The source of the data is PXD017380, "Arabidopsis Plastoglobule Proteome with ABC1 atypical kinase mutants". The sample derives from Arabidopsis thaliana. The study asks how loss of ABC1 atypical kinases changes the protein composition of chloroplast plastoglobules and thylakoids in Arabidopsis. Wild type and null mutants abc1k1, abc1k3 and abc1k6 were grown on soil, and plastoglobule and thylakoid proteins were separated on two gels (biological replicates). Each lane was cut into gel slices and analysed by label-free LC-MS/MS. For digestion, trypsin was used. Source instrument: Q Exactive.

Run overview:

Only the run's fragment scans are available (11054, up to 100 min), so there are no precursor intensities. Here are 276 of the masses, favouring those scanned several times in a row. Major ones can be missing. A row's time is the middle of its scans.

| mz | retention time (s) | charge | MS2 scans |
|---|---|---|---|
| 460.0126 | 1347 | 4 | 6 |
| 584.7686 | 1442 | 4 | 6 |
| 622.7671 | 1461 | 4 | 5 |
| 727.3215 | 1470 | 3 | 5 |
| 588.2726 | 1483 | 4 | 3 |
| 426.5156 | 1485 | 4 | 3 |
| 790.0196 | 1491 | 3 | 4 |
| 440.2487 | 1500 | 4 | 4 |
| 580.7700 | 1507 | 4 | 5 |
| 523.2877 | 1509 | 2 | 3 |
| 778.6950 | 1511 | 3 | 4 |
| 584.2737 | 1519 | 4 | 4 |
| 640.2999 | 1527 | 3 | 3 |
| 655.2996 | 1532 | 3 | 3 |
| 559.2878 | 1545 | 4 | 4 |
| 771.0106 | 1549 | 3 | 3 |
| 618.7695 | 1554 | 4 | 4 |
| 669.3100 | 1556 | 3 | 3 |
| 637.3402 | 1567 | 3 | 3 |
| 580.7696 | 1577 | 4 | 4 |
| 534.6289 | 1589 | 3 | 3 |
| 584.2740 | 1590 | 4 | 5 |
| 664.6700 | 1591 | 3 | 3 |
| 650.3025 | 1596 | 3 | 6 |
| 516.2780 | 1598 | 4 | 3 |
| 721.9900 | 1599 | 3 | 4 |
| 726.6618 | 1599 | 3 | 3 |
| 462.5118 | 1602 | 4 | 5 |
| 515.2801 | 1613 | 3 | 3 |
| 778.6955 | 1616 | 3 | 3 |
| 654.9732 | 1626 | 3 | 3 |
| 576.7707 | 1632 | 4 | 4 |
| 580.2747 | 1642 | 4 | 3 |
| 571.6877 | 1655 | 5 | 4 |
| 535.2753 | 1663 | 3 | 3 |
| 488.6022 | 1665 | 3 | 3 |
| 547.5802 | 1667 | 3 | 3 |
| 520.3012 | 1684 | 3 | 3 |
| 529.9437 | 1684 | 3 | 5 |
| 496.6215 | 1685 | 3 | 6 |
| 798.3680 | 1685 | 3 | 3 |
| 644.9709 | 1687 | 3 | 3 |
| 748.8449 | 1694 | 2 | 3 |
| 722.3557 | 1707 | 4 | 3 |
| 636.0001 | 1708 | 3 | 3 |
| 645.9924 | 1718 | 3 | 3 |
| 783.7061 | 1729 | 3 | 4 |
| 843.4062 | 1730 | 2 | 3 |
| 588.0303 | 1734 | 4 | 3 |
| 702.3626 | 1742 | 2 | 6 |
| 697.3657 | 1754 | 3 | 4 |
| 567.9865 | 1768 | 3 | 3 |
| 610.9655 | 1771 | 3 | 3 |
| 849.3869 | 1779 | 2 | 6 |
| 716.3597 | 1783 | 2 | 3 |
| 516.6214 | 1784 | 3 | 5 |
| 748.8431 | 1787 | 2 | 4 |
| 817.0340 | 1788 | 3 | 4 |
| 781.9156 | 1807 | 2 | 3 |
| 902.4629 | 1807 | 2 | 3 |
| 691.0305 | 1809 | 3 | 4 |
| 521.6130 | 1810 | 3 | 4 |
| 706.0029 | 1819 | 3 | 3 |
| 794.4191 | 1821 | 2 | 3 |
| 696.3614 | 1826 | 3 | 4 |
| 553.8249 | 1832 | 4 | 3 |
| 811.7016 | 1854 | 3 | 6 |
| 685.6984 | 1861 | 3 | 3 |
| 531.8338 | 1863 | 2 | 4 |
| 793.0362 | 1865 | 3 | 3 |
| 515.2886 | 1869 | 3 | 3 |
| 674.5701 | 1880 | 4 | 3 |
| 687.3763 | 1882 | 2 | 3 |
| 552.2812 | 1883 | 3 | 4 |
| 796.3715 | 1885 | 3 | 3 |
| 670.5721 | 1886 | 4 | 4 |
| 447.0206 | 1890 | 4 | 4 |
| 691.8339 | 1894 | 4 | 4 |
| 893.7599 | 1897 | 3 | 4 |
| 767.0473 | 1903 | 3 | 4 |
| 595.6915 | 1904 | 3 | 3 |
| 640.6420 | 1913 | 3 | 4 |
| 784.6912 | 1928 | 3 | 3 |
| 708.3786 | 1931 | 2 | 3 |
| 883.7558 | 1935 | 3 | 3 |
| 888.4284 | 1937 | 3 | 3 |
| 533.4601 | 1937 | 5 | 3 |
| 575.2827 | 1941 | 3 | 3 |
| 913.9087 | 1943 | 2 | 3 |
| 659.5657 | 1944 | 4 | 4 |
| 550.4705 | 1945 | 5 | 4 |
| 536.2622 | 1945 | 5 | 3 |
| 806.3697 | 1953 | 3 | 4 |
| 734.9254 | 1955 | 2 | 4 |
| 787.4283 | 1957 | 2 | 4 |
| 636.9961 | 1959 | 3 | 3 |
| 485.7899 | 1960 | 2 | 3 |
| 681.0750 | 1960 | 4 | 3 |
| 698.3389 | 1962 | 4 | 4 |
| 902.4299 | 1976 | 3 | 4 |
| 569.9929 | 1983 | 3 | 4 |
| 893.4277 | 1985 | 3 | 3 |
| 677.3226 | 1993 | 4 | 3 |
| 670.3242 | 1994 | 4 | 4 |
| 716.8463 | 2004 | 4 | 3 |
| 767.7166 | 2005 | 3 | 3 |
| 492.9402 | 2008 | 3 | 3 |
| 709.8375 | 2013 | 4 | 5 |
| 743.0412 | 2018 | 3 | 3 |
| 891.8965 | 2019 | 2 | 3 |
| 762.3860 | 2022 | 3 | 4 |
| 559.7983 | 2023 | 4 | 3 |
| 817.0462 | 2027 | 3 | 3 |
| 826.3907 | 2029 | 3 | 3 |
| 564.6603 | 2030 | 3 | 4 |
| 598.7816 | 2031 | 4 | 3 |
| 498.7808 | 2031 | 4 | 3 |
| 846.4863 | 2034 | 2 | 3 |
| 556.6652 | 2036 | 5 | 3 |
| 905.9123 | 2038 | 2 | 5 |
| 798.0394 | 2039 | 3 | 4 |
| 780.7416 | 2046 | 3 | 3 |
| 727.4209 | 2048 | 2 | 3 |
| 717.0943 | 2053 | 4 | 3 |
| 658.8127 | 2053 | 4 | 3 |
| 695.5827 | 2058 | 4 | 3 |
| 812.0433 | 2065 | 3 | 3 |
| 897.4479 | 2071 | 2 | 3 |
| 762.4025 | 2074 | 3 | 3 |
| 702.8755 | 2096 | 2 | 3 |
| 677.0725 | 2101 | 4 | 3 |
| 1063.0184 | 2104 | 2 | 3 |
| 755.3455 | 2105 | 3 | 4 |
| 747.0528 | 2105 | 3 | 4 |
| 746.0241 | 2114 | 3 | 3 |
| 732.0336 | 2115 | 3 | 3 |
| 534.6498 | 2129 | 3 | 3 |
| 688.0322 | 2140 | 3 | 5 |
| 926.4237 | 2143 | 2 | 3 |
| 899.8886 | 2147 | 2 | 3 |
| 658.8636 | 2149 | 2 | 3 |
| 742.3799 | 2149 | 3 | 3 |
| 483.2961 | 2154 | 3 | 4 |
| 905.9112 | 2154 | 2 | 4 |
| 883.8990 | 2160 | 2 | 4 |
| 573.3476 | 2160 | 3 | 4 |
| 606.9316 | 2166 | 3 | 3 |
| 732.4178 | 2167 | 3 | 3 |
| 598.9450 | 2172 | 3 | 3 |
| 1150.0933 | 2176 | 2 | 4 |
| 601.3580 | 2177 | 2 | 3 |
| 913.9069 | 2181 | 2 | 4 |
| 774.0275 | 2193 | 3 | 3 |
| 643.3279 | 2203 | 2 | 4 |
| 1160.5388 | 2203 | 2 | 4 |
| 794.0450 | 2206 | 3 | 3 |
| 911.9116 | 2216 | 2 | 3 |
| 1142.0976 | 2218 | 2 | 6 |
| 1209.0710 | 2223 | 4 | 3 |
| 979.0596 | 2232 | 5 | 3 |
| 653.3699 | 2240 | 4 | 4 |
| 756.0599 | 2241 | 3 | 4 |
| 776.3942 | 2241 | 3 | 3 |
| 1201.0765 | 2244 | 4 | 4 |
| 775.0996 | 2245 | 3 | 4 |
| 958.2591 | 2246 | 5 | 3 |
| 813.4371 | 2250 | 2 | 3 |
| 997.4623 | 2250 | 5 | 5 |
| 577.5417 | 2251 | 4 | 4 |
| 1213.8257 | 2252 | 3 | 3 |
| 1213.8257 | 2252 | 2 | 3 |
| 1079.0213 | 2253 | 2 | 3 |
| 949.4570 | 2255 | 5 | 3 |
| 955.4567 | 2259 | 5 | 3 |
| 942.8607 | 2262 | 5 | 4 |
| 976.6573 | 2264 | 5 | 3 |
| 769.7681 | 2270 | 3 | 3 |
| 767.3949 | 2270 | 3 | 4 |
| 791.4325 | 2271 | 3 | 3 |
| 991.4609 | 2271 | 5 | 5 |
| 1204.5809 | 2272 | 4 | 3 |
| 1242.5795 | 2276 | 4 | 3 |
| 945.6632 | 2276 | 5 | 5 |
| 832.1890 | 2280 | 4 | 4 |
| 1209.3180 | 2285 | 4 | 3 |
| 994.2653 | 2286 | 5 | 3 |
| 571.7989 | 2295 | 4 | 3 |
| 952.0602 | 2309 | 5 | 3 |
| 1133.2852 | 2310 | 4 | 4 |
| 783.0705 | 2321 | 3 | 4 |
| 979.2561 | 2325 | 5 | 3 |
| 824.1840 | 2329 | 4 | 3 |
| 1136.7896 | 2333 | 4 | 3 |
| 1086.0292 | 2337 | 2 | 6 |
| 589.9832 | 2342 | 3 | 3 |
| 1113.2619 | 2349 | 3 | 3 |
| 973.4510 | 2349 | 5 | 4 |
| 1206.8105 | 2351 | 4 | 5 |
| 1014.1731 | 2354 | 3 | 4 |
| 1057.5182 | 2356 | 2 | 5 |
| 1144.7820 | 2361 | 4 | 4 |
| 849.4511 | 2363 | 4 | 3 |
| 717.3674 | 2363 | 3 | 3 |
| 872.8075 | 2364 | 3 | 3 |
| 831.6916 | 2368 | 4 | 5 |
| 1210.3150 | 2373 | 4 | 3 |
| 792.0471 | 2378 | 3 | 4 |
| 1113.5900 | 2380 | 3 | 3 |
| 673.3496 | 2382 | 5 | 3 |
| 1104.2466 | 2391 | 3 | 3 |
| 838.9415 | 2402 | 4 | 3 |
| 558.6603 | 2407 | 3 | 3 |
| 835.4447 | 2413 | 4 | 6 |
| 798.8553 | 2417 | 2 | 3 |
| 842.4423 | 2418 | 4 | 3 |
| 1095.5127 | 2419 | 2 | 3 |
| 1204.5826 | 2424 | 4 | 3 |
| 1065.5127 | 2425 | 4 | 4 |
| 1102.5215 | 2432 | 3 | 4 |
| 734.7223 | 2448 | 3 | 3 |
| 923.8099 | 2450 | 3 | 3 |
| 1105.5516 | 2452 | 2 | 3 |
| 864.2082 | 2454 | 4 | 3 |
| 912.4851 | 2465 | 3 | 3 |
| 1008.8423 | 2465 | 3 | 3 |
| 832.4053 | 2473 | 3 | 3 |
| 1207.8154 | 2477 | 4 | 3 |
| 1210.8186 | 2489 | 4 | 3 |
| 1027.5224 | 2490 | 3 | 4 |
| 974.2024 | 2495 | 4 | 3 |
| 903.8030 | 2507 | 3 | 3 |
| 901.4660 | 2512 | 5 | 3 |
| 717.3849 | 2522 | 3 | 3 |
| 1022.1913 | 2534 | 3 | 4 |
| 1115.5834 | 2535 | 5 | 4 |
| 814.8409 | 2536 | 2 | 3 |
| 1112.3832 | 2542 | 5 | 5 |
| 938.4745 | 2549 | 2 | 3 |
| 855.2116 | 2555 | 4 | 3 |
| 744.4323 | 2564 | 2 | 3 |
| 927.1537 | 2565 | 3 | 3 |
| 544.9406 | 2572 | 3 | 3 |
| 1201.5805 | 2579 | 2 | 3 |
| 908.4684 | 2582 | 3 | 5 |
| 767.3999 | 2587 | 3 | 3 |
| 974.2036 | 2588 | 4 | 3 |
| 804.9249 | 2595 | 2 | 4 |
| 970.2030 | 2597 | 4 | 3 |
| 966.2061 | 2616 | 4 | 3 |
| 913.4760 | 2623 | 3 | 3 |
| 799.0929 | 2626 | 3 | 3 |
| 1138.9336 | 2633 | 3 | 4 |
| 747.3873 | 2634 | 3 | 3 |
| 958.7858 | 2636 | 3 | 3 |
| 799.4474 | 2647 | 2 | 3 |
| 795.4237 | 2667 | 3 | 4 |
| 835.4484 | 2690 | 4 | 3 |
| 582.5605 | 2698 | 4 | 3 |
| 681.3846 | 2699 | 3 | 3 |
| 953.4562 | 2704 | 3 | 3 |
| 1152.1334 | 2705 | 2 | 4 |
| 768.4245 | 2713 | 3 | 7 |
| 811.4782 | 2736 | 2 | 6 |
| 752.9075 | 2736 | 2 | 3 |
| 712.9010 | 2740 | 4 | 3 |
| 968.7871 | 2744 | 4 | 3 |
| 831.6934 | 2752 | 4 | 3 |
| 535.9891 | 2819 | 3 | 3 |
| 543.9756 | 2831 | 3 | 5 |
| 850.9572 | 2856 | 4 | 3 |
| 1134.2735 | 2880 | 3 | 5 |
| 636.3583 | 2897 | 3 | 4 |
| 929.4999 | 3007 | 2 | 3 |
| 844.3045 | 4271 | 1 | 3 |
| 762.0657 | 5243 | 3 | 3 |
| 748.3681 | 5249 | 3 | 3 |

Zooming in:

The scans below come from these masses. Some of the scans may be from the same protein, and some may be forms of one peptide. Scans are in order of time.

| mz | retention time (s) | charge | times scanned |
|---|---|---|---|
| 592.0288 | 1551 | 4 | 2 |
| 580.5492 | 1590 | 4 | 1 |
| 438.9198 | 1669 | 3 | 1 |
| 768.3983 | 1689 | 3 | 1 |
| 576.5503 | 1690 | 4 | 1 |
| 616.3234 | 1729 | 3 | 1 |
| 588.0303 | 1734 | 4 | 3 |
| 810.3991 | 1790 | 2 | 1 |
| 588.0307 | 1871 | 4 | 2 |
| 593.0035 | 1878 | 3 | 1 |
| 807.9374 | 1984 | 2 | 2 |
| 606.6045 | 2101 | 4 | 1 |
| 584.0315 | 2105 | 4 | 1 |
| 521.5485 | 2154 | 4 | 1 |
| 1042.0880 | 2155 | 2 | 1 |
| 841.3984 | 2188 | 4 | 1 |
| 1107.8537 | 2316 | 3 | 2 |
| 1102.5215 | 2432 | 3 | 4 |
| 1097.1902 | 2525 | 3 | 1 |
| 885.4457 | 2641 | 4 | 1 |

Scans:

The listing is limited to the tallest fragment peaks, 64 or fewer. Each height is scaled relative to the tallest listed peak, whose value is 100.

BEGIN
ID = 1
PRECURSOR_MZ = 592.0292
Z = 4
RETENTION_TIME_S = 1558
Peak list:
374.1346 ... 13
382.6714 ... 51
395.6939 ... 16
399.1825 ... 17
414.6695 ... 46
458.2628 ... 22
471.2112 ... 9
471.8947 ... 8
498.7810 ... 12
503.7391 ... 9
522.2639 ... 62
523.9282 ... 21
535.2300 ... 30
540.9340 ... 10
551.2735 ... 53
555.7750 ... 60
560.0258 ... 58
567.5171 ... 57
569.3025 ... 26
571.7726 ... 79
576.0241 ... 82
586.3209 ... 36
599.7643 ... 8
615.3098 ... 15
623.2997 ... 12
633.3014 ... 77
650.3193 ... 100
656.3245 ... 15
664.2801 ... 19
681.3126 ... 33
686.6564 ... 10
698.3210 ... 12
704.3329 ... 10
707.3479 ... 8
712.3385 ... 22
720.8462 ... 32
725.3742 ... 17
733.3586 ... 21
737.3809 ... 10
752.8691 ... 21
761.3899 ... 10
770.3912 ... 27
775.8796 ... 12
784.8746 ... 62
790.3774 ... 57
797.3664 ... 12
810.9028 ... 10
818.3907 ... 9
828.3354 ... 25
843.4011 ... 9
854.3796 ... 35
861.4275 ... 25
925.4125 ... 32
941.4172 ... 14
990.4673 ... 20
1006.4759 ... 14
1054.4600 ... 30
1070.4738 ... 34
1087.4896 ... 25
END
Peak assignments:
399.18 → y6 2+
854.38 → y7 +G
925.41 → y8 +A
1054.46 → y9 +E
828.34 → b7
414.67 → b7 2+
941.42 → b8 +I
471.21 → b8 2+
656.32 → b11 2+ +EKL
720.85 → b12 2+ +E
784.87 → b14 2+ +AG
704.33 → y12-NH3 2+
535.23 → b5-NH3
712.34 → b12-NH3 2+
Best candidate: KDHGNEM(ox)IEKLEAGMQDM(diox)LK
P(correct): 0.25
Not ruled out: KDHGNEM(ox)IEKLEAGM(diox)QDMLK, probability 0.10
Source protein: Peptidyl-prolyl cis-trans isomerase CYP38, chloroplastic (CYP38, Q9SSA5), if the peptide is right

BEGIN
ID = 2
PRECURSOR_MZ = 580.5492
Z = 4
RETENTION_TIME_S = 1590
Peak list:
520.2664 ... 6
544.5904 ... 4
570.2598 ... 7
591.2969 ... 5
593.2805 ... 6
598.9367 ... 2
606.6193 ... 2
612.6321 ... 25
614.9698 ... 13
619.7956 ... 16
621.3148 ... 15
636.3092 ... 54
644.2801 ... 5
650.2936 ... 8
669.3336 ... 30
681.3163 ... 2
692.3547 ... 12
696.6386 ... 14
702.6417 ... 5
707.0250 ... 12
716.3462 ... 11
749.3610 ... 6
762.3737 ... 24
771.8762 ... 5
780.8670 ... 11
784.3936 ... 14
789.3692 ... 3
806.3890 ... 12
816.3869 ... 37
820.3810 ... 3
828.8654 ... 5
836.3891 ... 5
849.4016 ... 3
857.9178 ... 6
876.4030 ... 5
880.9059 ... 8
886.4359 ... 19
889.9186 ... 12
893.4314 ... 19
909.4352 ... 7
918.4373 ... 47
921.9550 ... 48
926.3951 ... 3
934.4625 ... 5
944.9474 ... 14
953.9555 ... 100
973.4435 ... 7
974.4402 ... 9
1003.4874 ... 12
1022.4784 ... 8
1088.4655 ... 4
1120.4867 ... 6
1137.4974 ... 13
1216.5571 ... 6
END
Peak assignments:
836.39 → y7
973.44 → y8 +H
1088.47 → y9 +D
1216.56 → y10 +K
716.35 → y12 2+ +SK
780.87 → y13 2+ +E
816.39 → y14 2+ +A
544.59 → y14 3+
889.92 → y15 2+ +F
918.44 → y16 2+ +G
612.63 → y16 3+
953.96 → y17 2+ +A
636.31 → y17 3+
1003.49 → y18 2+ +V
669.33 → y18 3+
707.03 → y19 3+ +I
771.88 → y13-H2O 2+
784.39 → y14-CH4SO 2+
880.91 → y15-H2O 2+
886.44 → y16-CH4SO 2+
909.44 → y16-H2O 2+
921.96 → y17-CH4SO 2+
944.95 → y17-H2O 2+
Best candidate: SIIVAGFAESKKDHGNEM(ox)IEK
P(correct): 0.99
Not ruled out: n/a
Source protein: Peptidyl-prolyl cis-trans isomerase CYP38, chloroplastic (CYP38, Q9SSA5)
Probable co-eluting peptide: TIASPGHGIM(ox)AMDESNATC(cam)GKR, 4+, precursor 580.77. Ions: y4 520.27, y5 621.31, y6 692.35, y8 893.43, y10 1137.50

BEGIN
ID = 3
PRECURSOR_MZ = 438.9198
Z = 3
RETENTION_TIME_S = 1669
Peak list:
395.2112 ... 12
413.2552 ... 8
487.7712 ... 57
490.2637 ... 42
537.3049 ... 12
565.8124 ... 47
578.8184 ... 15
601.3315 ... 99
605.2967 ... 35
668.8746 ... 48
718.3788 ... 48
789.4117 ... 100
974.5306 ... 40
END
Peak assignments:
490.26 → y4
605.30 → y5 +D
718.38 → y6 +L
789.41 → y7 +A
395.21 → y7 2+
974.53 → y8 +K(cam)
487.77 → y8 2+
537.30 → y9 2+ +V
565.81 → y10 2+ +G
601.33 → y11 2+ +A
413.26 → b8 2+
Best candidate: IAGVK(cam)ALDSVER
P(correct): 0.90
Not ruled out: n/a
Source protein: Peptidyl-prolyl cis-trans isomerase CYP38, chloroplastic (CYP38, Q9SSA5)

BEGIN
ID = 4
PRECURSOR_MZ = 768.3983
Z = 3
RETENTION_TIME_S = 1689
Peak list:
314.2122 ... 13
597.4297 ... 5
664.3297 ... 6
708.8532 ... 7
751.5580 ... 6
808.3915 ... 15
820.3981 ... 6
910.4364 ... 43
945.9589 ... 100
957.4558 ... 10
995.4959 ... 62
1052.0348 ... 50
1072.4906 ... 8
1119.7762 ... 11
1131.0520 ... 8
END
Against scan 2, this peptide measures about 15.99 Da lighter. Shifted by that mass, divided by the ion's charge: that scan's y7 to 820.40, y8 to 957.46, y9 to 1072.49, y14 2+ to 808.39, y16 2+ to 910.44.
Peak assignments:
820.40 → y7
957.46 → y8 +H
1072.49 → y9 +D
808.39 → y14 2+
910.44 → y16 2+ +GF
945.96 → y17 2+ +A
995.50 → y18 2+ +V
1052.03 → y19 2+ +I
314.21 → b3 +SII
Best candidate: SIIVAGFAESKKDHGNEMIEK
P(correct): 0.90
Not ruled out: n/a
Source protein: Peptidyl-prolyl cis-trans isomerase CYP38, chloroplastic (CYP38, Q9SSA5)

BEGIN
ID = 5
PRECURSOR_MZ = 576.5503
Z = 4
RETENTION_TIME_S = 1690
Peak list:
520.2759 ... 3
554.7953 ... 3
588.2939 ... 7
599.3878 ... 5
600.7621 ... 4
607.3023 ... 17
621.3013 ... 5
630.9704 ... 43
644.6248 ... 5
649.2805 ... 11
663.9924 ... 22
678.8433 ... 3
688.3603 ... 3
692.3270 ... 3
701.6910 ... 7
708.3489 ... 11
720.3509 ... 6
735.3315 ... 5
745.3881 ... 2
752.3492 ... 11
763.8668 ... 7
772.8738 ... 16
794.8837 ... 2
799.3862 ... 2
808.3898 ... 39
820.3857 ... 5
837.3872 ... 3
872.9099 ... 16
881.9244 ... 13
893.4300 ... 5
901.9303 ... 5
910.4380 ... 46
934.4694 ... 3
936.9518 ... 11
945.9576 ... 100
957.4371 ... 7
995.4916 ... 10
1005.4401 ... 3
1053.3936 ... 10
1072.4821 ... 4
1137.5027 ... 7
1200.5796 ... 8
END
Same neutral mass as scan 4, in a different charge state and at about the same time. The peaks in common include that scan's y7, y8, y9, y14 2+, y16 2+, y17 2+ and y18 2+.
Peak assignments:
520.28 → y4
820.39 → y7 +GNE
957.44 → y8 +H
1072.48 → y9 +D
1200.58 → y10 +K
708.35 → y12 2+ +SK
772.87 → y13 2+ +E
808.39 → y14 2+ +A
881.92 → y15 2+ +F
588.29 → y15 3+
910.44 → y16 2+ +G
607.30 → y16 3+
945.96 → y17 2+ +A
630.97 → y17 3+
995.49 → y18 2+ +V
663.99 → y18 3+
701.69 → y19 3+ +I
554.80 → y20 4+ +I
763.87 → y13-H2O 2+
799.39 → y14-H2O 2+
872.91 → y15-H2O 2+
901.93 → y16-NH3 2+
936.95 → y17-H2O 2+
Best candidate: SIIVAGFAESKKDHGNEMIEK
P(correct): 0.99
Not ruled out: n/a
Source protein: Peptidyl-prolyl cis-trans isomerase CYP38, chloroplastic (CYP38, Q9SSA5)

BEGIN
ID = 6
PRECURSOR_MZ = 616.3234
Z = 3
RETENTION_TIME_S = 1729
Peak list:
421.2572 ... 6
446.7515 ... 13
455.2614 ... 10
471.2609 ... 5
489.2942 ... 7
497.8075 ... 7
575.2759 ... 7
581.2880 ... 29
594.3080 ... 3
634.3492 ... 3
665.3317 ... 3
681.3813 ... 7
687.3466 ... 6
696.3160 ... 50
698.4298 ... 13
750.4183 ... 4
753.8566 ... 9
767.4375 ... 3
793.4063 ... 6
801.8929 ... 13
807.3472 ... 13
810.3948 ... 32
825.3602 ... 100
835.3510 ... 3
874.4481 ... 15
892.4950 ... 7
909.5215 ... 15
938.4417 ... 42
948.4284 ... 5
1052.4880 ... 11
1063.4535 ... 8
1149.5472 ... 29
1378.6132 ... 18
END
Peak assignments:
421.26 → y3 +VFR
581.29 → y4 +C(cam)
696.32 → y5 +D
825.36 → y6 +E
938.44 → y7 +I
1052.49 → y8 +N
1149.55 → y9 +P
575.28 → y9 2+
1378.61 → y11 +DN
753.86 → y12 2+ +K
810.39 → y13 2+ +I
874.45 → y14 2+ +K
698.43 → b6
909.52 → b8 +PN
455.26 → b8 2+
807.35 → y6-H2O
801.89 → y13-NH3 2+
892.50 → b8-NH3
446.75 → b8-NH3 2+
471.26 → int(IKDN)
Best candidate: VKIKDNPNIEDC(cam)VFR
P(correct): 0.99
Not ruled out: n/a
Source protein: Peptidyl-prolyl cis-trans isomerase CYP38, chloroplastic (CYP38, Q9SSA5)

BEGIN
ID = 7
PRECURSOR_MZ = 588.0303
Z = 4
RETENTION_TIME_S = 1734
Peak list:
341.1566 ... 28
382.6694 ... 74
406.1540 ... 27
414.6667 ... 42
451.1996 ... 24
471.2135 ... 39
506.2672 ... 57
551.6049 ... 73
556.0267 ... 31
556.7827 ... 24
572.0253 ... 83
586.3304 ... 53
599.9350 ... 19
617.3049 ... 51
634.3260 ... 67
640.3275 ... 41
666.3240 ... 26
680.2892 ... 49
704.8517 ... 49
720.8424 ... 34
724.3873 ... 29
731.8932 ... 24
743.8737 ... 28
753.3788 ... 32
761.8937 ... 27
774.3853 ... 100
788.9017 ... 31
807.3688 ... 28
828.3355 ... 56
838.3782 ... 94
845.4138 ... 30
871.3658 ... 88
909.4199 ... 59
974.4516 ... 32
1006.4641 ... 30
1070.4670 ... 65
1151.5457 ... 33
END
Peak assignments:
506.27 → y4
634.33 → y5 +Q
838.38 → y7 +GM(ox)
909.42 → y8 +A
1151.55 → y10 +LE
640.33 → y11 2+ +K
704.85 → y12 2+ +E
341.16 → b6 2+
828.34 → b7 +M(ox)
414.67 → b7 2+
471.21 → b8 2+ +I
1070.47 → b9 +E
720.84 → b12 2+ +KLE
617.30 → y5-NH3
382.67 → y6-NH3 2+
774.39 → y7-CH4SO
406.15 → b7-NH3 2+
1006.46 → b9-CH4SO
Best candidate: KDHGNEM(ox)IEKLEAGM(ox)QDMLK
P(correct): 0.90
Not ruled out: n/a
Source protein: Peptidyl-prolyl cis-trans isomerase CYP38, chloroplastic (CYP38, Q9SSA5)

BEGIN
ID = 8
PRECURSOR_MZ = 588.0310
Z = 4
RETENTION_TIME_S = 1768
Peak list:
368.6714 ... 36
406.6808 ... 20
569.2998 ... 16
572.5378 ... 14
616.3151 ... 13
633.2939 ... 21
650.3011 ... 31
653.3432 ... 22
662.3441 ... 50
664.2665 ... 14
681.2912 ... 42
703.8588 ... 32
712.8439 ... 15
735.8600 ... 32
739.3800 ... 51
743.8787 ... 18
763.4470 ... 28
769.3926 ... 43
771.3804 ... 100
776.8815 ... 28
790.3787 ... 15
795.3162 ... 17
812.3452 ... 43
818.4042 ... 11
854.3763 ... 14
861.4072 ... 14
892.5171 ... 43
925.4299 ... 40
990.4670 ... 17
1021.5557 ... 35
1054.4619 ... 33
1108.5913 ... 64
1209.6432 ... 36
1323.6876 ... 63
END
Peak assignments:
854.38 → y7
769.39 → y13 2+
681.29 → b6
812.35 → b7 +M
406.68 → b7 2+
925.43 → b8 +I
1054.46 → b9 +E
712.84 → b12 2+ +KLE
776.88 → b14 2+ +AG
633.29 → y5-NH3
790.38 → y7-CH4SO
990.47 → y9-CH4SO
664.27 → b6-NH3
795.32 → b7-NH3
Best candidate: KDHGNEMIEKLEAGM(ox)QDM(ox)LK
P(correct): 0.90
Not ruled out: n/a
Source protein: Peptidyl-prolyl cis-trans isomerase CYP38, chloroplastic (CYP38, Q9SSA5)
Probable co-eluting peptide: GYAM(ox)NTSEELEFVKK, 3+, precursor 587.95. Ions: y7 892.52, y8 1021.56, y9 1108.59, y10 1209.64, y11 1323.69

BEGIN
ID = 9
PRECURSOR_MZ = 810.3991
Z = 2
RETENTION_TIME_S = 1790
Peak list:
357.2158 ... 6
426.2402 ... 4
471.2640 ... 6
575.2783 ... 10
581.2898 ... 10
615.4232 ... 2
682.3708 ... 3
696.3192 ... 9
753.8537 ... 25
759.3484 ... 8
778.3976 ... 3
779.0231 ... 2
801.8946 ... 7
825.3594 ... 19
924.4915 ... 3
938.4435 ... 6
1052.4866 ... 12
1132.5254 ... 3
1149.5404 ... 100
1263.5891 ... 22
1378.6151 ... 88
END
Compared with scan 6, this peptide measures about 227.16 Da lighter. The peaks in common include scan 6's y5, y6, y7, y8, y9, y9 2+, y11 and y12 2+. Shifted by that mass: scan 6's b6 to 471.26 (b4 here).
Peak assignments:
581.29 → y4
696.32 → y5 +D
825.36 → y6 +E
938.44 → y7 +I
1052.49 → y8 +N
1149.54 → y9 +P
575.28 → y9 2+
1263.59 → y10 +N
1378.62 → y11 +D
753.85 → y12 2+ +K
357.22 → b3 +IKD
471.26 → b4 +N
924.49 → b8
1132.53 → y9-NH3
801.89 → prec-NH3 2+
Best candidate: IKDNPNIEDC(cam)VFR
P(correct): 0.99
Not ruled out: n/a
Source protein: Peptidyl-prolyl cis-trans isomerase CYP38, chloroplastic (CYP38, Q9SSA5)

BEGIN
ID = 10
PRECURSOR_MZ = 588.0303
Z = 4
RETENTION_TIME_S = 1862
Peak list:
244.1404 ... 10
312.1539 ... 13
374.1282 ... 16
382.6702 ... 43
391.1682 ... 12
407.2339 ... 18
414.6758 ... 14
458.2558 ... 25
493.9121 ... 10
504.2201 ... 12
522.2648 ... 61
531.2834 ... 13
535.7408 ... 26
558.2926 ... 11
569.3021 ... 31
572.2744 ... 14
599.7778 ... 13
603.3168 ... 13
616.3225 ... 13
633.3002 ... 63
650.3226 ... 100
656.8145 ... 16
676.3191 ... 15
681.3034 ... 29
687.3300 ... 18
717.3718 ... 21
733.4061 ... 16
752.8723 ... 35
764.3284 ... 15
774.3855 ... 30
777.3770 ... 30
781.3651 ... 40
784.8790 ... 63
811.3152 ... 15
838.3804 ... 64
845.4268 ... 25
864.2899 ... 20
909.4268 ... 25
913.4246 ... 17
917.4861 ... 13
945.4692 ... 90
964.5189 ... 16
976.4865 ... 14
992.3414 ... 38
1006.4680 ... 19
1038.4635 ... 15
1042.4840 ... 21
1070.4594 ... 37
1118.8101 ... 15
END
Same precursor as scan 7, but 2 min later. A modification may sit on another residue here, which would move the fragments between the two sites. Recurring here: that scan's b7 2+, b9, y7 and y8.
Peak assignments:
407.23 → y3 +M(ox)LK
522.26 → y4 +D
650.32 → y5 +Q
781.37 → y6 +M
838.38 → y7 +G
909.43 → y8 +A
1038.46 → y9 +E
681.30 → b6
414.68 → b7 2+ +M(ox)
1070.46 → b9 +IE
535.74 → b9 2+
599.78 → b10 2+ +K
784.88 → b14 2+
633.30 → y5-NH3
764.33 → y6-NH3
382.67 → y6-NH3 2+
774.39 → y7-CH4SO
845.43 → y8-CH4SO
752.87 → y13-NH3 2+
811.32 → b7-NH3
1006.47 → b9-CH4SO
504.22 → int(NEM(ox)I)
Best candidate: KDHGNEM(ox)IEKLEAGMQDM(ox)LK
P(correct): 0.99
Not ruled out: n/a
Source protein: Peptidyl-prolyl cis-trans isomerase CYP38, chloroplastic (CYP38, Q9SSA5)

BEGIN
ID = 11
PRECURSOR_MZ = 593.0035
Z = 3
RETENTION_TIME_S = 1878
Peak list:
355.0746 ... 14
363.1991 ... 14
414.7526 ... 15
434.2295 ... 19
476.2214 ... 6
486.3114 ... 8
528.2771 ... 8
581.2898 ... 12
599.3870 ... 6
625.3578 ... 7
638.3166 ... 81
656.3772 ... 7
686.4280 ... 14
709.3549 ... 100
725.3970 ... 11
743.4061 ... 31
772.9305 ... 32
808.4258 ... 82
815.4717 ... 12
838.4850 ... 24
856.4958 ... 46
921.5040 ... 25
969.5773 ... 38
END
Peak assignments:
434.23 → y4
581.29 → y5 +F
638.32 → y6 +G
709.35 → y7 +A
808.43 → y8 +V
921.50 → y9 +I
625.36 → y12 2+ +KSI
838.49 → y16 2+
528.28 → b5
656.38 → b6 +K
743.41 → b7 +S
856.50 → b8 +I
969.58 → b9 +I
772.93 → y15-H2O 2+
725.40 → b7-H2O
363.20 → b7-H2O 2+
Best candidate: TLQQGKSIIVAGFAESK
P(correct): 0.99
Not ruled out: n/a
Source protein: Peptidyl-prolyl cis-trans isomerase CYP38, chloroplastic (CYP38, Q9SSA5)

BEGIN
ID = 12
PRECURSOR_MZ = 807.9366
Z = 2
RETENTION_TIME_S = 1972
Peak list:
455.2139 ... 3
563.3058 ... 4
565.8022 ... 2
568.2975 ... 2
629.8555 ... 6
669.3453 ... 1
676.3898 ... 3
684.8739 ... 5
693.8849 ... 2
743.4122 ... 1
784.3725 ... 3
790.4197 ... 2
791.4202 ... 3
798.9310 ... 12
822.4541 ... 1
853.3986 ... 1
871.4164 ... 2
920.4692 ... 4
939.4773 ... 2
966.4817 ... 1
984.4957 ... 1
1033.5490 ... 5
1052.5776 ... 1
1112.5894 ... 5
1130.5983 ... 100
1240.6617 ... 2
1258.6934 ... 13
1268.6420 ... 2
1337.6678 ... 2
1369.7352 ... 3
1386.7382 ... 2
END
Peak assignments:
563.31 → y5
676.39 → y6 +I
791.42 → y7 +D
920.47 → y8 +E
1033.55 → y9 +L
1130.60 → y10 +P
565.80 → y10 2+
1258.69 → y11 +K
629.86 → y11 2+
1386.74 → y12 +Q
693.88 → y12 2+
743.41 → y13 2+ +V
939.48 → b8
1052.58 → b9 +I
1268.64 → b11 +TD
1112.59 → y10-H2O
1240.66 → y11-H2O
1369.74 → y12-NH3
684.87 → y12-H2O 2+
568.30 → b10-H2O 2+
1337.67 → b12-H2O
669.35 → b12-H2O 2+
798.93 → prec-H2O 2+
455.21 → int(PLED)
Best candidate: EVQKPLEDITDSLK
P(correct): 0.99
Not ruled out: n/a
Source protein: Peptidyl-prolyl cis-trans isomerase CYP38, chloroplastic (CYP38, Q9SSA5)

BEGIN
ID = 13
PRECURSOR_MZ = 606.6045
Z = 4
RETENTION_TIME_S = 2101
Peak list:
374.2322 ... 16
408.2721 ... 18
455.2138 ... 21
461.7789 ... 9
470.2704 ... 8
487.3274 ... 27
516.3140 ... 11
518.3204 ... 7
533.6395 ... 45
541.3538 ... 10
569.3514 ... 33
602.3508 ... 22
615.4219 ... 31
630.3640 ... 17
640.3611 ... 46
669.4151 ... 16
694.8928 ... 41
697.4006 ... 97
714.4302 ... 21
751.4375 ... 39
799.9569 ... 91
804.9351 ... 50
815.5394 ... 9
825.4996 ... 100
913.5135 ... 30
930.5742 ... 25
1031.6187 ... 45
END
Peak assignments:
487.33 → y5
615.42 → y6 +K
815.54 → y8 +SL
408.27 → y8 2+
930.57 → y9 +D
1031.62 → y10 +T
516.31 → y10 2+
630.36 → y12 2+ +DI
694.89 → y13 2+ +E
751.44 → y14 2+ +L
799.96 → y15 2+ +P
533.64 → y15 3+
470.27 → b4
569.35 → b5 +V
697.40 → b6 +Q
825.50 → b7 +K
461.78 → b8 2+ +P
518.32 → b9 2+ +L
640.36 → b11 2+ +ED
804.94 → b14 2+ +ITD
602.35 → prec-NH3 4+
455.21 → int(PLED)
Best candidate: AIREVQKPLEDITDSLKIAGVK
P(correct): 0.99
Not ruled out: n/a
Source protein: Peptidyl-prolyl cis-trans isomerase CYP38, chloroplastic (CYP38, Q9SSA5)

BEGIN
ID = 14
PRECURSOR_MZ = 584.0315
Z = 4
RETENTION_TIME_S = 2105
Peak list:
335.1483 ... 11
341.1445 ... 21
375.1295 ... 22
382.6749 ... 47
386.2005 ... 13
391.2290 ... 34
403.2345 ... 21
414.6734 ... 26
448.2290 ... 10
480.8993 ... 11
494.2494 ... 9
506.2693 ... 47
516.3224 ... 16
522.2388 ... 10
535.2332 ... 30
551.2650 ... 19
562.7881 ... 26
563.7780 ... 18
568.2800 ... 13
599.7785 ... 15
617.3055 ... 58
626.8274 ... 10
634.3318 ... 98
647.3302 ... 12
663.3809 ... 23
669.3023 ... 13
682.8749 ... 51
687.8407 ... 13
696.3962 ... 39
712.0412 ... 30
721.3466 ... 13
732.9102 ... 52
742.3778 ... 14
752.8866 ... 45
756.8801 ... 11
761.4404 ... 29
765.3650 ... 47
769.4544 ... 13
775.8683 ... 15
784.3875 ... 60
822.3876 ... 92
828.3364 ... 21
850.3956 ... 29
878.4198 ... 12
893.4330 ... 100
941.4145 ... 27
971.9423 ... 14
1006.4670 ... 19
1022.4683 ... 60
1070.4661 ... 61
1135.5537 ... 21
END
Relative to scan 7, this peptide measures about 16.00 Da lighter. Shared peaks include scan 7's b7, b7 2+, b9, y4 and y5. Moved by the same mass: that scan's y7 to 822.39, y8 to 893.43, y10 to 1135.55.
Peak assignments:
506.27 → y4
634.33 → y5 +Q
765.37 → y6 +M
822.39 → y7 +G
893.43 → y8 +A
1022.47 → y9 +E
1135.55 → y10 +L
568.28 → y10 2+
341.14 → b6 2+
828.34 → b7 +M(ox)
414.67 → b7 2+
941.41 → b8 +I
1070.47 → b9 +E
599.78 → b10 2+ +K
480.90 → b12 3+ +LE
850.40 → b15 2+ +AGM
971.94 → b17 2+ +QD
617.31 → y5-NH3
687.84 → y12-H2O 2+
535.23 → b5-NH3
1006.47 → b9-CH4SO
775.87 → b14-H2O 2+
Best candidate: KDHGNEM(ox)IEKLEAGMQDMLK
P(correct): 0.99
Not ruled out: n/a
Source protein: Peptidyl-prolyl cis-trans isomerase CYP38, chloroplastic (CYP38, Q9SSA5)

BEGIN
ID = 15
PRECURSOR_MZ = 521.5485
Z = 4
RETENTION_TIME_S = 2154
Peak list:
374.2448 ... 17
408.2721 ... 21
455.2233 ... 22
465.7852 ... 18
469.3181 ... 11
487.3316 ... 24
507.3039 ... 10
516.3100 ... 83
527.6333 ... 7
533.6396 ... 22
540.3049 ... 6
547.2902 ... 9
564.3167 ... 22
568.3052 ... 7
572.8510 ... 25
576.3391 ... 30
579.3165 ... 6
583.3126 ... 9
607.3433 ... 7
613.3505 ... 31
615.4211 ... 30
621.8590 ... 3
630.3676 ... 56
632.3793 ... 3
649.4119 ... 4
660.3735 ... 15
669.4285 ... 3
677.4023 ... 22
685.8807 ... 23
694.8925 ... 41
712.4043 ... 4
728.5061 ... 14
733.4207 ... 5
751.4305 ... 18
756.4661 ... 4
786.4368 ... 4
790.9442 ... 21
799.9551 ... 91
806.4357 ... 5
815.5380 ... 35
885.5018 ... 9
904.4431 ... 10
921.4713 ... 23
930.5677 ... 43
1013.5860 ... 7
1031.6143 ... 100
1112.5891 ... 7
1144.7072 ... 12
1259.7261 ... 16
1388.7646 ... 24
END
Relative to scan 13, the neutral mass is about 340.22 Da lighter. The peaks in common include that scan's y9, y10, y10 2+, y12 2+, y13 2+, y14 2+, y15 2+ and y15 3+.
Peak assignments:
374.24 → y4
487.33 → y5 +I
615.42 → y6 +K
728.51 → y7 +L
815.54 → y8 +S
408.27 → y8 2+
930.57 → y9 +D
465.79 → y9 2+
1031.61 → y10 +T
516.31 → y10 2+
1144.71 → y11 +I
572.85 → y11 2+
1259.73 → y12 +D
630.37 → y12 2+
1388.76 → y13 +E
694.89 → y13 2+
751.43 → y14 2+ +L
799.96 → y15 2+ +P
533.64 → y15 3+
576.34 → y16 3+ +K
507.30 → y10-H2O 2+
621.86 → y12-NH3 2+
685.88 → y13-H2O 2+
790.94 → y15-H2O 2+
564.32 → b5-H2O
677.40 → b6-H2O
806.44 → b7-H2O
921.47 → b8-H2O
568.31 → b10-H2O 2+
Best candidate: EVQKPLEDITDSLKIAGVK
P(correct): 0.99
Not ruled out: n/a
Source protein: Peptidyl-prolyl cis-trans isomerase CYP38, chloroplastic (CYP38, Q9SSA5)

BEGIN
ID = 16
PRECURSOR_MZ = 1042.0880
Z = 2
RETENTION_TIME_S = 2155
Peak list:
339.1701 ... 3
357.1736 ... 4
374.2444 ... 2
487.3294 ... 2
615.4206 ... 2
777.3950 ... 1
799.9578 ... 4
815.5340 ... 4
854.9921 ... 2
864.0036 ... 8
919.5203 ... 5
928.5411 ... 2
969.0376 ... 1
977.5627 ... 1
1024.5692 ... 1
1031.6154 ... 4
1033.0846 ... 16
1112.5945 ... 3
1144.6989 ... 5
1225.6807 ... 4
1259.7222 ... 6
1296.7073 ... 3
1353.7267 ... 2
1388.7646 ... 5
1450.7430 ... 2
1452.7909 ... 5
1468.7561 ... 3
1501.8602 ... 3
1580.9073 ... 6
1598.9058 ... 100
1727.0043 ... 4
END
The same neutral mass as scan 15, at another charge and at about the same time. Recurring here: scan 15's y5, y6, y8, y10, y11, y12, y13 and y15 2+.
Peak assignments:
374.24 → y4
487.33 → y5 +I
615.42 → y6 +K
815.53 → y8 +SL
1031.62 → y10 +TD
1144.70 → y11 +I
1259.72 → y12 +D
1388.76 → y13 +E
1501.86 → y14 +L
1598.91 → y15 +P
799.96 → y15 2+
1727.00 → y16 +K
864.00 → y16 2+
977.56 → y18 2+ +VQ
357.17 → b3 +EVQ
1468.76 → b13
969.04 → b18 2+
1580.91 → y15-H2O
854.99 → y16-H2O 2+
919.52 → y17-NH3 2+
339.17 → b3-H2O
1450.74 → b13-H2O
1033.08 → prec-H2O 2+
Best candidate: EVQKPLEDITDSLKIAGVK
P(correct): 0.99
Not ruled out: n/a
Source protein: Peptidyl-prolyl cis-trans isomerase CYP38, chloroplastic (CYP38, Q9SSA5)

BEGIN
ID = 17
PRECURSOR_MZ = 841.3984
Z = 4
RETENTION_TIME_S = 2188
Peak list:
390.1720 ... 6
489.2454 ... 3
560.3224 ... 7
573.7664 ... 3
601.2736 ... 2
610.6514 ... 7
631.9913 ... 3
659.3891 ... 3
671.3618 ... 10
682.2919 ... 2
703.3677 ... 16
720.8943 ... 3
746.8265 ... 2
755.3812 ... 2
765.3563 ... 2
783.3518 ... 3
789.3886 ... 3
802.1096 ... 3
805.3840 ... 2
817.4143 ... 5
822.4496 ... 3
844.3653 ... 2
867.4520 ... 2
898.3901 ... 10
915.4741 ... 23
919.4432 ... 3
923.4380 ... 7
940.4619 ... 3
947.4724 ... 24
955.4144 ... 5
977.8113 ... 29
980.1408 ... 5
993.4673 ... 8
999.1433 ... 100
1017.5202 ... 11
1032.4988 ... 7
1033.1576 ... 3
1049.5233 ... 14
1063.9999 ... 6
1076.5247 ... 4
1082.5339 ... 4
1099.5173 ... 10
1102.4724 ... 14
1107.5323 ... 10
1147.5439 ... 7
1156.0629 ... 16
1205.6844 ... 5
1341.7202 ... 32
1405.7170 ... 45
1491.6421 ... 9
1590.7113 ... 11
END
Peak assignments: no ion series assigned
Best candidate: no reliable match

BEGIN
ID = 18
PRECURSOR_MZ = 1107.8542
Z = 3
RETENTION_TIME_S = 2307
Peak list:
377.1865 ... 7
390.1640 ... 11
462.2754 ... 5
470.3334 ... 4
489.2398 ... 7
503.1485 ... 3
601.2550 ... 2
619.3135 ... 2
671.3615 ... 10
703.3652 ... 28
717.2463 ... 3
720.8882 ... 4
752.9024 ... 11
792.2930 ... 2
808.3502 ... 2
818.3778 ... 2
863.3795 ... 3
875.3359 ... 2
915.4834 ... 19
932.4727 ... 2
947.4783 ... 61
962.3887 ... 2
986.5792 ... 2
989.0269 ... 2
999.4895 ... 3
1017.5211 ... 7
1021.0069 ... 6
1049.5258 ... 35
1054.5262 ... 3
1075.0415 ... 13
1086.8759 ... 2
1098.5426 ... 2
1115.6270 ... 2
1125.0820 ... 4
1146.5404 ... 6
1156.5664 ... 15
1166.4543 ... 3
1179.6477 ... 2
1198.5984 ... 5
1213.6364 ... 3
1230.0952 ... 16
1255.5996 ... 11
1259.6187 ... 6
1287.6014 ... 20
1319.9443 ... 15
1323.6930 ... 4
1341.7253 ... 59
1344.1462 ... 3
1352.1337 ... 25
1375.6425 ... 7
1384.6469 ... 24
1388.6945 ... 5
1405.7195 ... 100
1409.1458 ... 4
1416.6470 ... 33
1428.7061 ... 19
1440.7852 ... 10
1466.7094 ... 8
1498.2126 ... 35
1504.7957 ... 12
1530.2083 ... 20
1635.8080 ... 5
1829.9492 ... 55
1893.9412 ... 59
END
Peak assignments:
470.33 → y4
1405.72 → y11
703.37 → y11 2+
1504.80 → y12 +V
752.90 → y12 2+
1893.94 → y15 +PYE
947.48 → y15 2+
1021.01 → y16 2+ +F
1049.53 → y17 2+ +G
1156.57 → y19 2+ +VD
1230.10 → y20 2+ +M(ox)
1287.60 → y21 2+ +D
1352.13 → y22 2+ +E
1416.65 → y23 2+ +E
1530.21 → y26 2+ +GGI
377.19 → b4
619.31 → b6 +IE
863.38 → b8 +ED
986.58 → y8-CH4SO
1115.63 → y9-CH4SO
1341.73 → y11-CH4SO
1388.69 → y11-NH3
671.36 → y11-CH4SO 2+
1440.79 → y12-CH4SO
1829.95 → y15-CH4SO
915.48 → y15-CH4SO 2+
1017.52 → y17-CH4SO 2+
1255.60 → y21-CH4SO 2+
1384.65 → y23-CH4SO 2+
1498.21 → y26-CH4SO 2+
489.24 → int(PYEV)
Best candidate: YVGGIEEDM(ox)VDGFPYEVPEEYRNM(ox)PLLK
P(correct): 0.90
Not ruled out: n/a
Source protein: Peptidyl-prolyl cis-trans isomerase CYP38, chloroplastic (CYP38, Q9SSA5)

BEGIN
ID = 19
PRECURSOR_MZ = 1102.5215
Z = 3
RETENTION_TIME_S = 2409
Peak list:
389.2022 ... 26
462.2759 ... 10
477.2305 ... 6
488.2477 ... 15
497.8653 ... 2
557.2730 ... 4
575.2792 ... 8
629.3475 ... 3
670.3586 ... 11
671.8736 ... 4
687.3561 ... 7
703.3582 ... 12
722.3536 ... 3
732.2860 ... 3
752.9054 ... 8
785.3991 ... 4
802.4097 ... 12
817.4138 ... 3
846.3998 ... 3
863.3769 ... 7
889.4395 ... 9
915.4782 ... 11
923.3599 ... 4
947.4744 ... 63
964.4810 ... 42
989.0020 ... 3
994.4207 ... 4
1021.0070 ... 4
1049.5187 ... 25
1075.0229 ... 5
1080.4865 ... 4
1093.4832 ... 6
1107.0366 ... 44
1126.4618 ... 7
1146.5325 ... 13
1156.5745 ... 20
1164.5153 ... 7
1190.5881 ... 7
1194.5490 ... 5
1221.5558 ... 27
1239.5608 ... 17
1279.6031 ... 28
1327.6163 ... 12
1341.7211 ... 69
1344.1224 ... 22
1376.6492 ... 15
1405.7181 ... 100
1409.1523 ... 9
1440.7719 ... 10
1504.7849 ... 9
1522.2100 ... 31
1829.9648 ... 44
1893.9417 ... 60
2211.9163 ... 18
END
Compared with scan 18, the neutral mass is about 16.00 Da lighter. The peaks in common include scan 18's y11, y11 2+, y12, y15, y15 2+, y16 2+, y17 2+ and y19 2+. Shifted by that mass, divided by the ion's charge: scan 18's y21 2+ to 1279.60, y22 2+ to 1344.12, y26 2+ to 1522.21.
Peak assignments:
1405.72 → y11
703.36 → y11 2+
1504.78 → y12 +V
817.41 → y13 2+ +E
1893.94 → y15 +PY
947.47 → y15 2+
1021.01 → y16 2+ +F
1049.52 → y17 2+ +G
1107.04 → y18 2+ +D
1156.57 → y19 2+ +V
1279.60 → y21 2+ +DM
1344.12 → y22 2+ +E
1522.21 → y26 2+
863.38 → b8
994.42 → b9 +M
1093.48 → b10 +V
1341.72 → y11-CH4SO
915.48 → y15-CH4SO 2+
Best candidate: YVGGIEEDMVDGFPYEVPEEYRNM(ox)PLLK
P(correct): 0.90
Not ruled out: n/a
Source protein: Peptidyl-prolyl cis-trans isomerase CYP38, chloroplastic (CYP38, Q9SSA5)

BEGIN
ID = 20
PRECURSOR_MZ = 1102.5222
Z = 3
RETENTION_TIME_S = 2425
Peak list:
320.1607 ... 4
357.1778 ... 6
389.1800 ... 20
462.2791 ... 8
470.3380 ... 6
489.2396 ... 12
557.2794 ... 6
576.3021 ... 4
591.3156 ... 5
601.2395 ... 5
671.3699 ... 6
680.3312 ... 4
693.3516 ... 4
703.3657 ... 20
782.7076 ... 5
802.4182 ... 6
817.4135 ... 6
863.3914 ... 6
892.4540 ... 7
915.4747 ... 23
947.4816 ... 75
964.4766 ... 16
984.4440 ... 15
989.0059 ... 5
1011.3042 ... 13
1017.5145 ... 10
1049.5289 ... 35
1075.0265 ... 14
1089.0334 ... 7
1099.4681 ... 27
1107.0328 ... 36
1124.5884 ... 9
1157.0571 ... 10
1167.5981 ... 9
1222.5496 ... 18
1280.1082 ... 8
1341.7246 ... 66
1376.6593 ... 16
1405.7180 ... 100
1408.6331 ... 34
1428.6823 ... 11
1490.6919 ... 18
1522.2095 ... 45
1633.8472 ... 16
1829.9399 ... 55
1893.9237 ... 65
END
The same precursor as scan 19 and at about the same time. Recurring here: scan 19's y11, y11 2+, y13 2+, y15, y15 2+, y17 2+, y18 2+ and y26 2+.
Peak assignments:
470.34 → y4
1405.72 → y11
703.37 → y11 2+
1633.85 → y13 +EV
817.41 → y13 2+
1893.92 → y15 +PY
947.48 → y15 2+
1049.53 → y17 2+ +GF
1107.03 → y18 2+ +D
1408.63 → y23 2+
1522.21 → y26 2+ +GGI
320.16 → b3 +YVG
863.39 → b8
1341.72 → y11-CH4SO
1829.94 → y15-CH4SO
915.47 → y15-CH4SO 2+
357.18 → int(GGIE)
Best candidate: YVGGIEEDMVDGFPYEVPEEYRNM(ox)PLLK
P(correct): 0.90
Not ruled out: n/a
Source protein: Peptidyl-prolyl cis-trans isomerase CYP38, chloroplastic (CYP38, Q9SSA5)

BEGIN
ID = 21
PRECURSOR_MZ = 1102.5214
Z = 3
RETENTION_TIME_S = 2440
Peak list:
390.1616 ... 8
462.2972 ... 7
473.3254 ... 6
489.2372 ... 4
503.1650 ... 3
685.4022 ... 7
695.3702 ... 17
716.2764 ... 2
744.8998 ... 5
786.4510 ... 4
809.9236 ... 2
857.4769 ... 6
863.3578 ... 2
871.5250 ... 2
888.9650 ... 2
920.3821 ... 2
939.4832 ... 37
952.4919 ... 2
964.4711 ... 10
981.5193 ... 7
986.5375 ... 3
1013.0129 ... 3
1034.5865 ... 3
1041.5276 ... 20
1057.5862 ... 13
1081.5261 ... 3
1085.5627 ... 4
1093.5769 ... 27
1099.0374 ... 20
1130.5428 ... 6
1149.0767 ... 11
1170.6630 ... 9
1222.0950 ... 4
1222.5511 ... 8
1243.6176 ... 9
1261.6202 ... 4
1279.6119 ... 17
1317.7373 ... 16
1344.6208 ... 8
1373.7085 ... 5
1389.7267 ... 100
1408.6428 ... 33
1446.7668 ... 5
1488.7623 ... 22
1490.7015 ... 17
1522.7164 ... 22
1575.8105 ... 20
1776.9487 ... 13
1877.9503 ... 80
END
Against scan 18, this peptide measures about 16.00 Da lighter. Shifted by that mass, divided by the ion's charge: scan 18's y11 to 1389.73, y11 2+ to 695.37, y12 2+ to 744.90, y15 to 1877.95, y15 2+ to 939.48.
Peak assignments:
871.53 → y7
1034.59 → y8 +Y
1389.73 → y11 +PEE
695.37 → y11 2+
744.90 → y12 2+ +V
1877.95 → y15 +PYE
939.48 → y15 2+
1013.01 → y16 2+ +F
1041.53 → y17 2+ +G
1099.04 → y18 2+ +D
1222.10 → y20 2+ +M(ox)V
1279.61 → y21 2+ +D
1408.64 → y23 2+ +EE
489.24 → int(PYEV)
Best candidate: YVGGIEEDM(ox)VDGFPYEVPEEYRNMPLLK
P(correct): 0.90
Not ruled out: n/a
Source protein: Peptidyl-prolyl cis-trans isomerase CYP38, chloroplastic (CYP38, Q9SSA5)

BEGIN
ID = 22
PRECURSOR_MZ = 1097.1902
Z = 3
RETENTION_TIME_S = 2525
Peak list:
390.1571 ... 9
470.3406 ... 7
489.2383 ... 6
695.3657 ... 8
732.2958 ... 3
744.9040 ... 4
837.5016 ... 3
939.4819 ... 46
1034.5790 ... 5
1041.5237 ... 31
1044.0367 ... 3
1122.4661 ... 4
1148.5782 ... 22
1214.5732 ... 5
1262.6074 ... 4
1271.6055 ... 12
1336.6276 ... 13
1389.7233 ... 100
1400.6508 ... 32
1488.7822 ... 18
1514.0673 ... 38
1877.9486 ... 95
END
Against scan 21, the neutral mass is about 15.99 Da lighter. Shared peaks include that scan's y8, y11, y11 2+, y12 2+, y15, y15 2+ and y17 2+. Shifted by that mass, divided by the ion's charge: that scan's y21 2+ to 1271.61, y23 2+ to 1400.65.
Peak assignments:
470.34 → y4
1034.58 → y8
1389.72 → y11 +PEE
695.37 → y11 2+
1488.78 → y12 +V
744.90 → y12 2+
1877.95 → y15 +PYE
939.48 → y15 2+
1041.52 → y17 2+ +GF
1148.58 → y19 2+ +VD
1271.61 → y21 2+ +DM
1400.65 → y23 2+ +EE
1262.61 → y21-H2O 2+
489.24 → int(PYEV)
Best candidate: YVGGIEEDMVDGFPYEVPEEYRNMPLLK
P(correct): 0.90
Not ruled out: n/a
Source protein: Peptidyl-prolyl cis-trans isomerase CYP38, chloroplastic (CYP38, Q9SSA5)

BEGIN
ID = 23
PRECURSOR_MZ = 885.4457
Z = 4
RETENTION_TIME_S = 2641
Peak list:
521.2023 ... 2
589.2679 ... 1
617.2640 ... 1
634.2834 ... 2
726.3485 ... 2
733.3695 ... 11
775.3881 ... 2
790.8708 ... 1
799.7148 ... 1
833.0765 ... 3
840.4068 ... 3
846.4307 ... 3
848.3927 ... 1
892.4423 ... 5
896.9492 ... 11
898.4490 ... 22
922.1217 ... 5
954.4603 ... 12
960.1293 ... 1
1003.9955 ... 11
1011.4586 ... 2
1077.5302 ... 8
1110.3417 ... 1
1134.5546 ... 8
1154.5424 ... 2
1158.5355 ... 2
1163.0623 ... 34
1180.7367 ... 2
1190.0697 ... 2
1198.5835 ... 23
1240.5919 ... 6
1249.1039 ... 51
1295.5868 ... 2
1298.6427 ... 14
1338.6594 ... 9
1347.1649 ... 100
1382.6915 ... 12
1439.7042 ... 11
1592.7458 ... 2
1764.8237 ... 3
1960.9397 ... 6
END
Peak assignments:
733.37 → y6
848.39 → y7 +D
1011.46 → y8 +Y
1158.54 → y9 +F
1295.59 → y10 +H
726.35 → y11 2+ +R
790.87 → y12 2+ +E
840.41 → y13 2+ +V
896.95 → y14 2+ +L
954.46 → y15 2+ +D
1004.00 → y16 2+ +V
1077.53 → y17 2+ +F
1134.55 → y18 2+ +N
1163.06 → y19 2+ +G
1198.58 → y20 2+ +A
1249.10 → y21 2+ +T
833.08 → y21 3+
1298.64 → y22 2+ +V
1347.16 → y23 2+ +P
898.45 → y23 3+
1382.69 → y24 2+ +A
922.12 → y24 3+
1439.70 → y25 2+ +N
960.13 → y25 3+
846.43 → b8
1154.54 → y19-NH3 2+
1190.07 → y20-NH3 2+
1240.59 → y21-NH3 2+
1338.66 → y23-NH3 2+
Best candidate: IVLDGYNAPVTAGNFVDLVERHFYDGMEIQR
P(correct): 0.99
Not ruled out: n/a
Source protein: Peptidyl-prolyl cis-trans isomerase CYP38, chloroplastic (CYP38, Q9SSA5)

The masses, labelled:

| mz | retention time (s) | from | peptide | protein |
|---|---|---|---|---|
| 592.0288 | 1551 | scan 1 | KDHGNEM(ox)IEKLEAGMQDM(diox)LK (only a guess) | CYP38, if the peptide is right |
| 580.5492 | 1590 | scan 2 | SIIVAGFAESKKDHGNEM(ox)IEK | CYP38 |
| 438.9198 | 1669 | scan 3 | IAGVK(cam)ALDSVER | CYP38 |
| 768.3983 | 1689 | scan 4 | SIIVAGFAESKKDHGNEMIEK | CYP38 |
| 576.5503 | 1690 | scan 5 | SIIVAGFAESKKDHGNEMIEK | CYP38 |
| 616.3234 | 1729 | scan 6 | VKIKDNPNIEDC(cam)VFR | CYP38 |
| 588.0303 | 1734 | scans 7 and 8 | KDHGNEMIEKLEAGM(ox)QDM(ox)LK | CYP38 |
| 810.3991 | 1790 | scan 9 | IKDNPNIEDC(cam)VFR | CYP38 |
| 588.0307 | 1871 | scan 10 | KDHGNEM(ox)IEKLEAGMQDM(ox)LK | CYP38 |
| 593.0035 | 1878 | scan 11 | TLQQGKSIIVAGFAESK | CYP38 |
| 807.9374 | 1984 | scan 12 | EVQKPLEDITDSLK | CYP38 |
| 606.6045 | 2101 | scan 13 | AIREVQKPLEDITDSLKIAGVK | CYP38 |
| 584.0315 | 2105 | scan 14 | KDHGNEM(ox)IEKLEAGMQDMLK | CYP38 |
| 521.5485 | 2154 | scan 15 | EVQKPLEDITDSLKIAGVK | CYP38 |
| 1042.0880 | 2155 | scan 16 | EVQKPLEDITDSLKIAGVK | CYP38 |
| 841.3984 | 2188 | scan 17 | unlabelled | - |
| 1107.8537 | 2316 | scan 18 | YVGGIEEDM(ox)VDGFPYEVPEEYRNM(ox)PLLK | CYP38 |
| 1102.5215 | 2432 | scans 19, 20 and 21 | YVGGIEEDM(ox)VDGFPYEVPEEYRNMPLLK | CYP38 |
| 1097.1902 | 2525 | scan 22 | YVGGIEEDMVDGFPYEVPEEYRNMPLLK | CYP38 |
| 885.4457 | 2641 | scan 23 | IVLDGYNAPVTAGNFVDLVERHFYDGMEIQR | CYP38 |

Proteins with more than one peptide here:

- Scans 2, 3, 4, 5, 6, 7, 8, 9, 10, 11, 12, 13, 14, 15, 16, 18, 19, 20, 21, 22 and 23: 11 peptides of Peptidyl-prolyl cis-trans isomerase CYP38, chloroplastic (CYP38, Q9SSA5). These scans cover residues 117-145, 153-189, 209-236 and 245-290 of its 437 residues. Scan 1 may belong here too.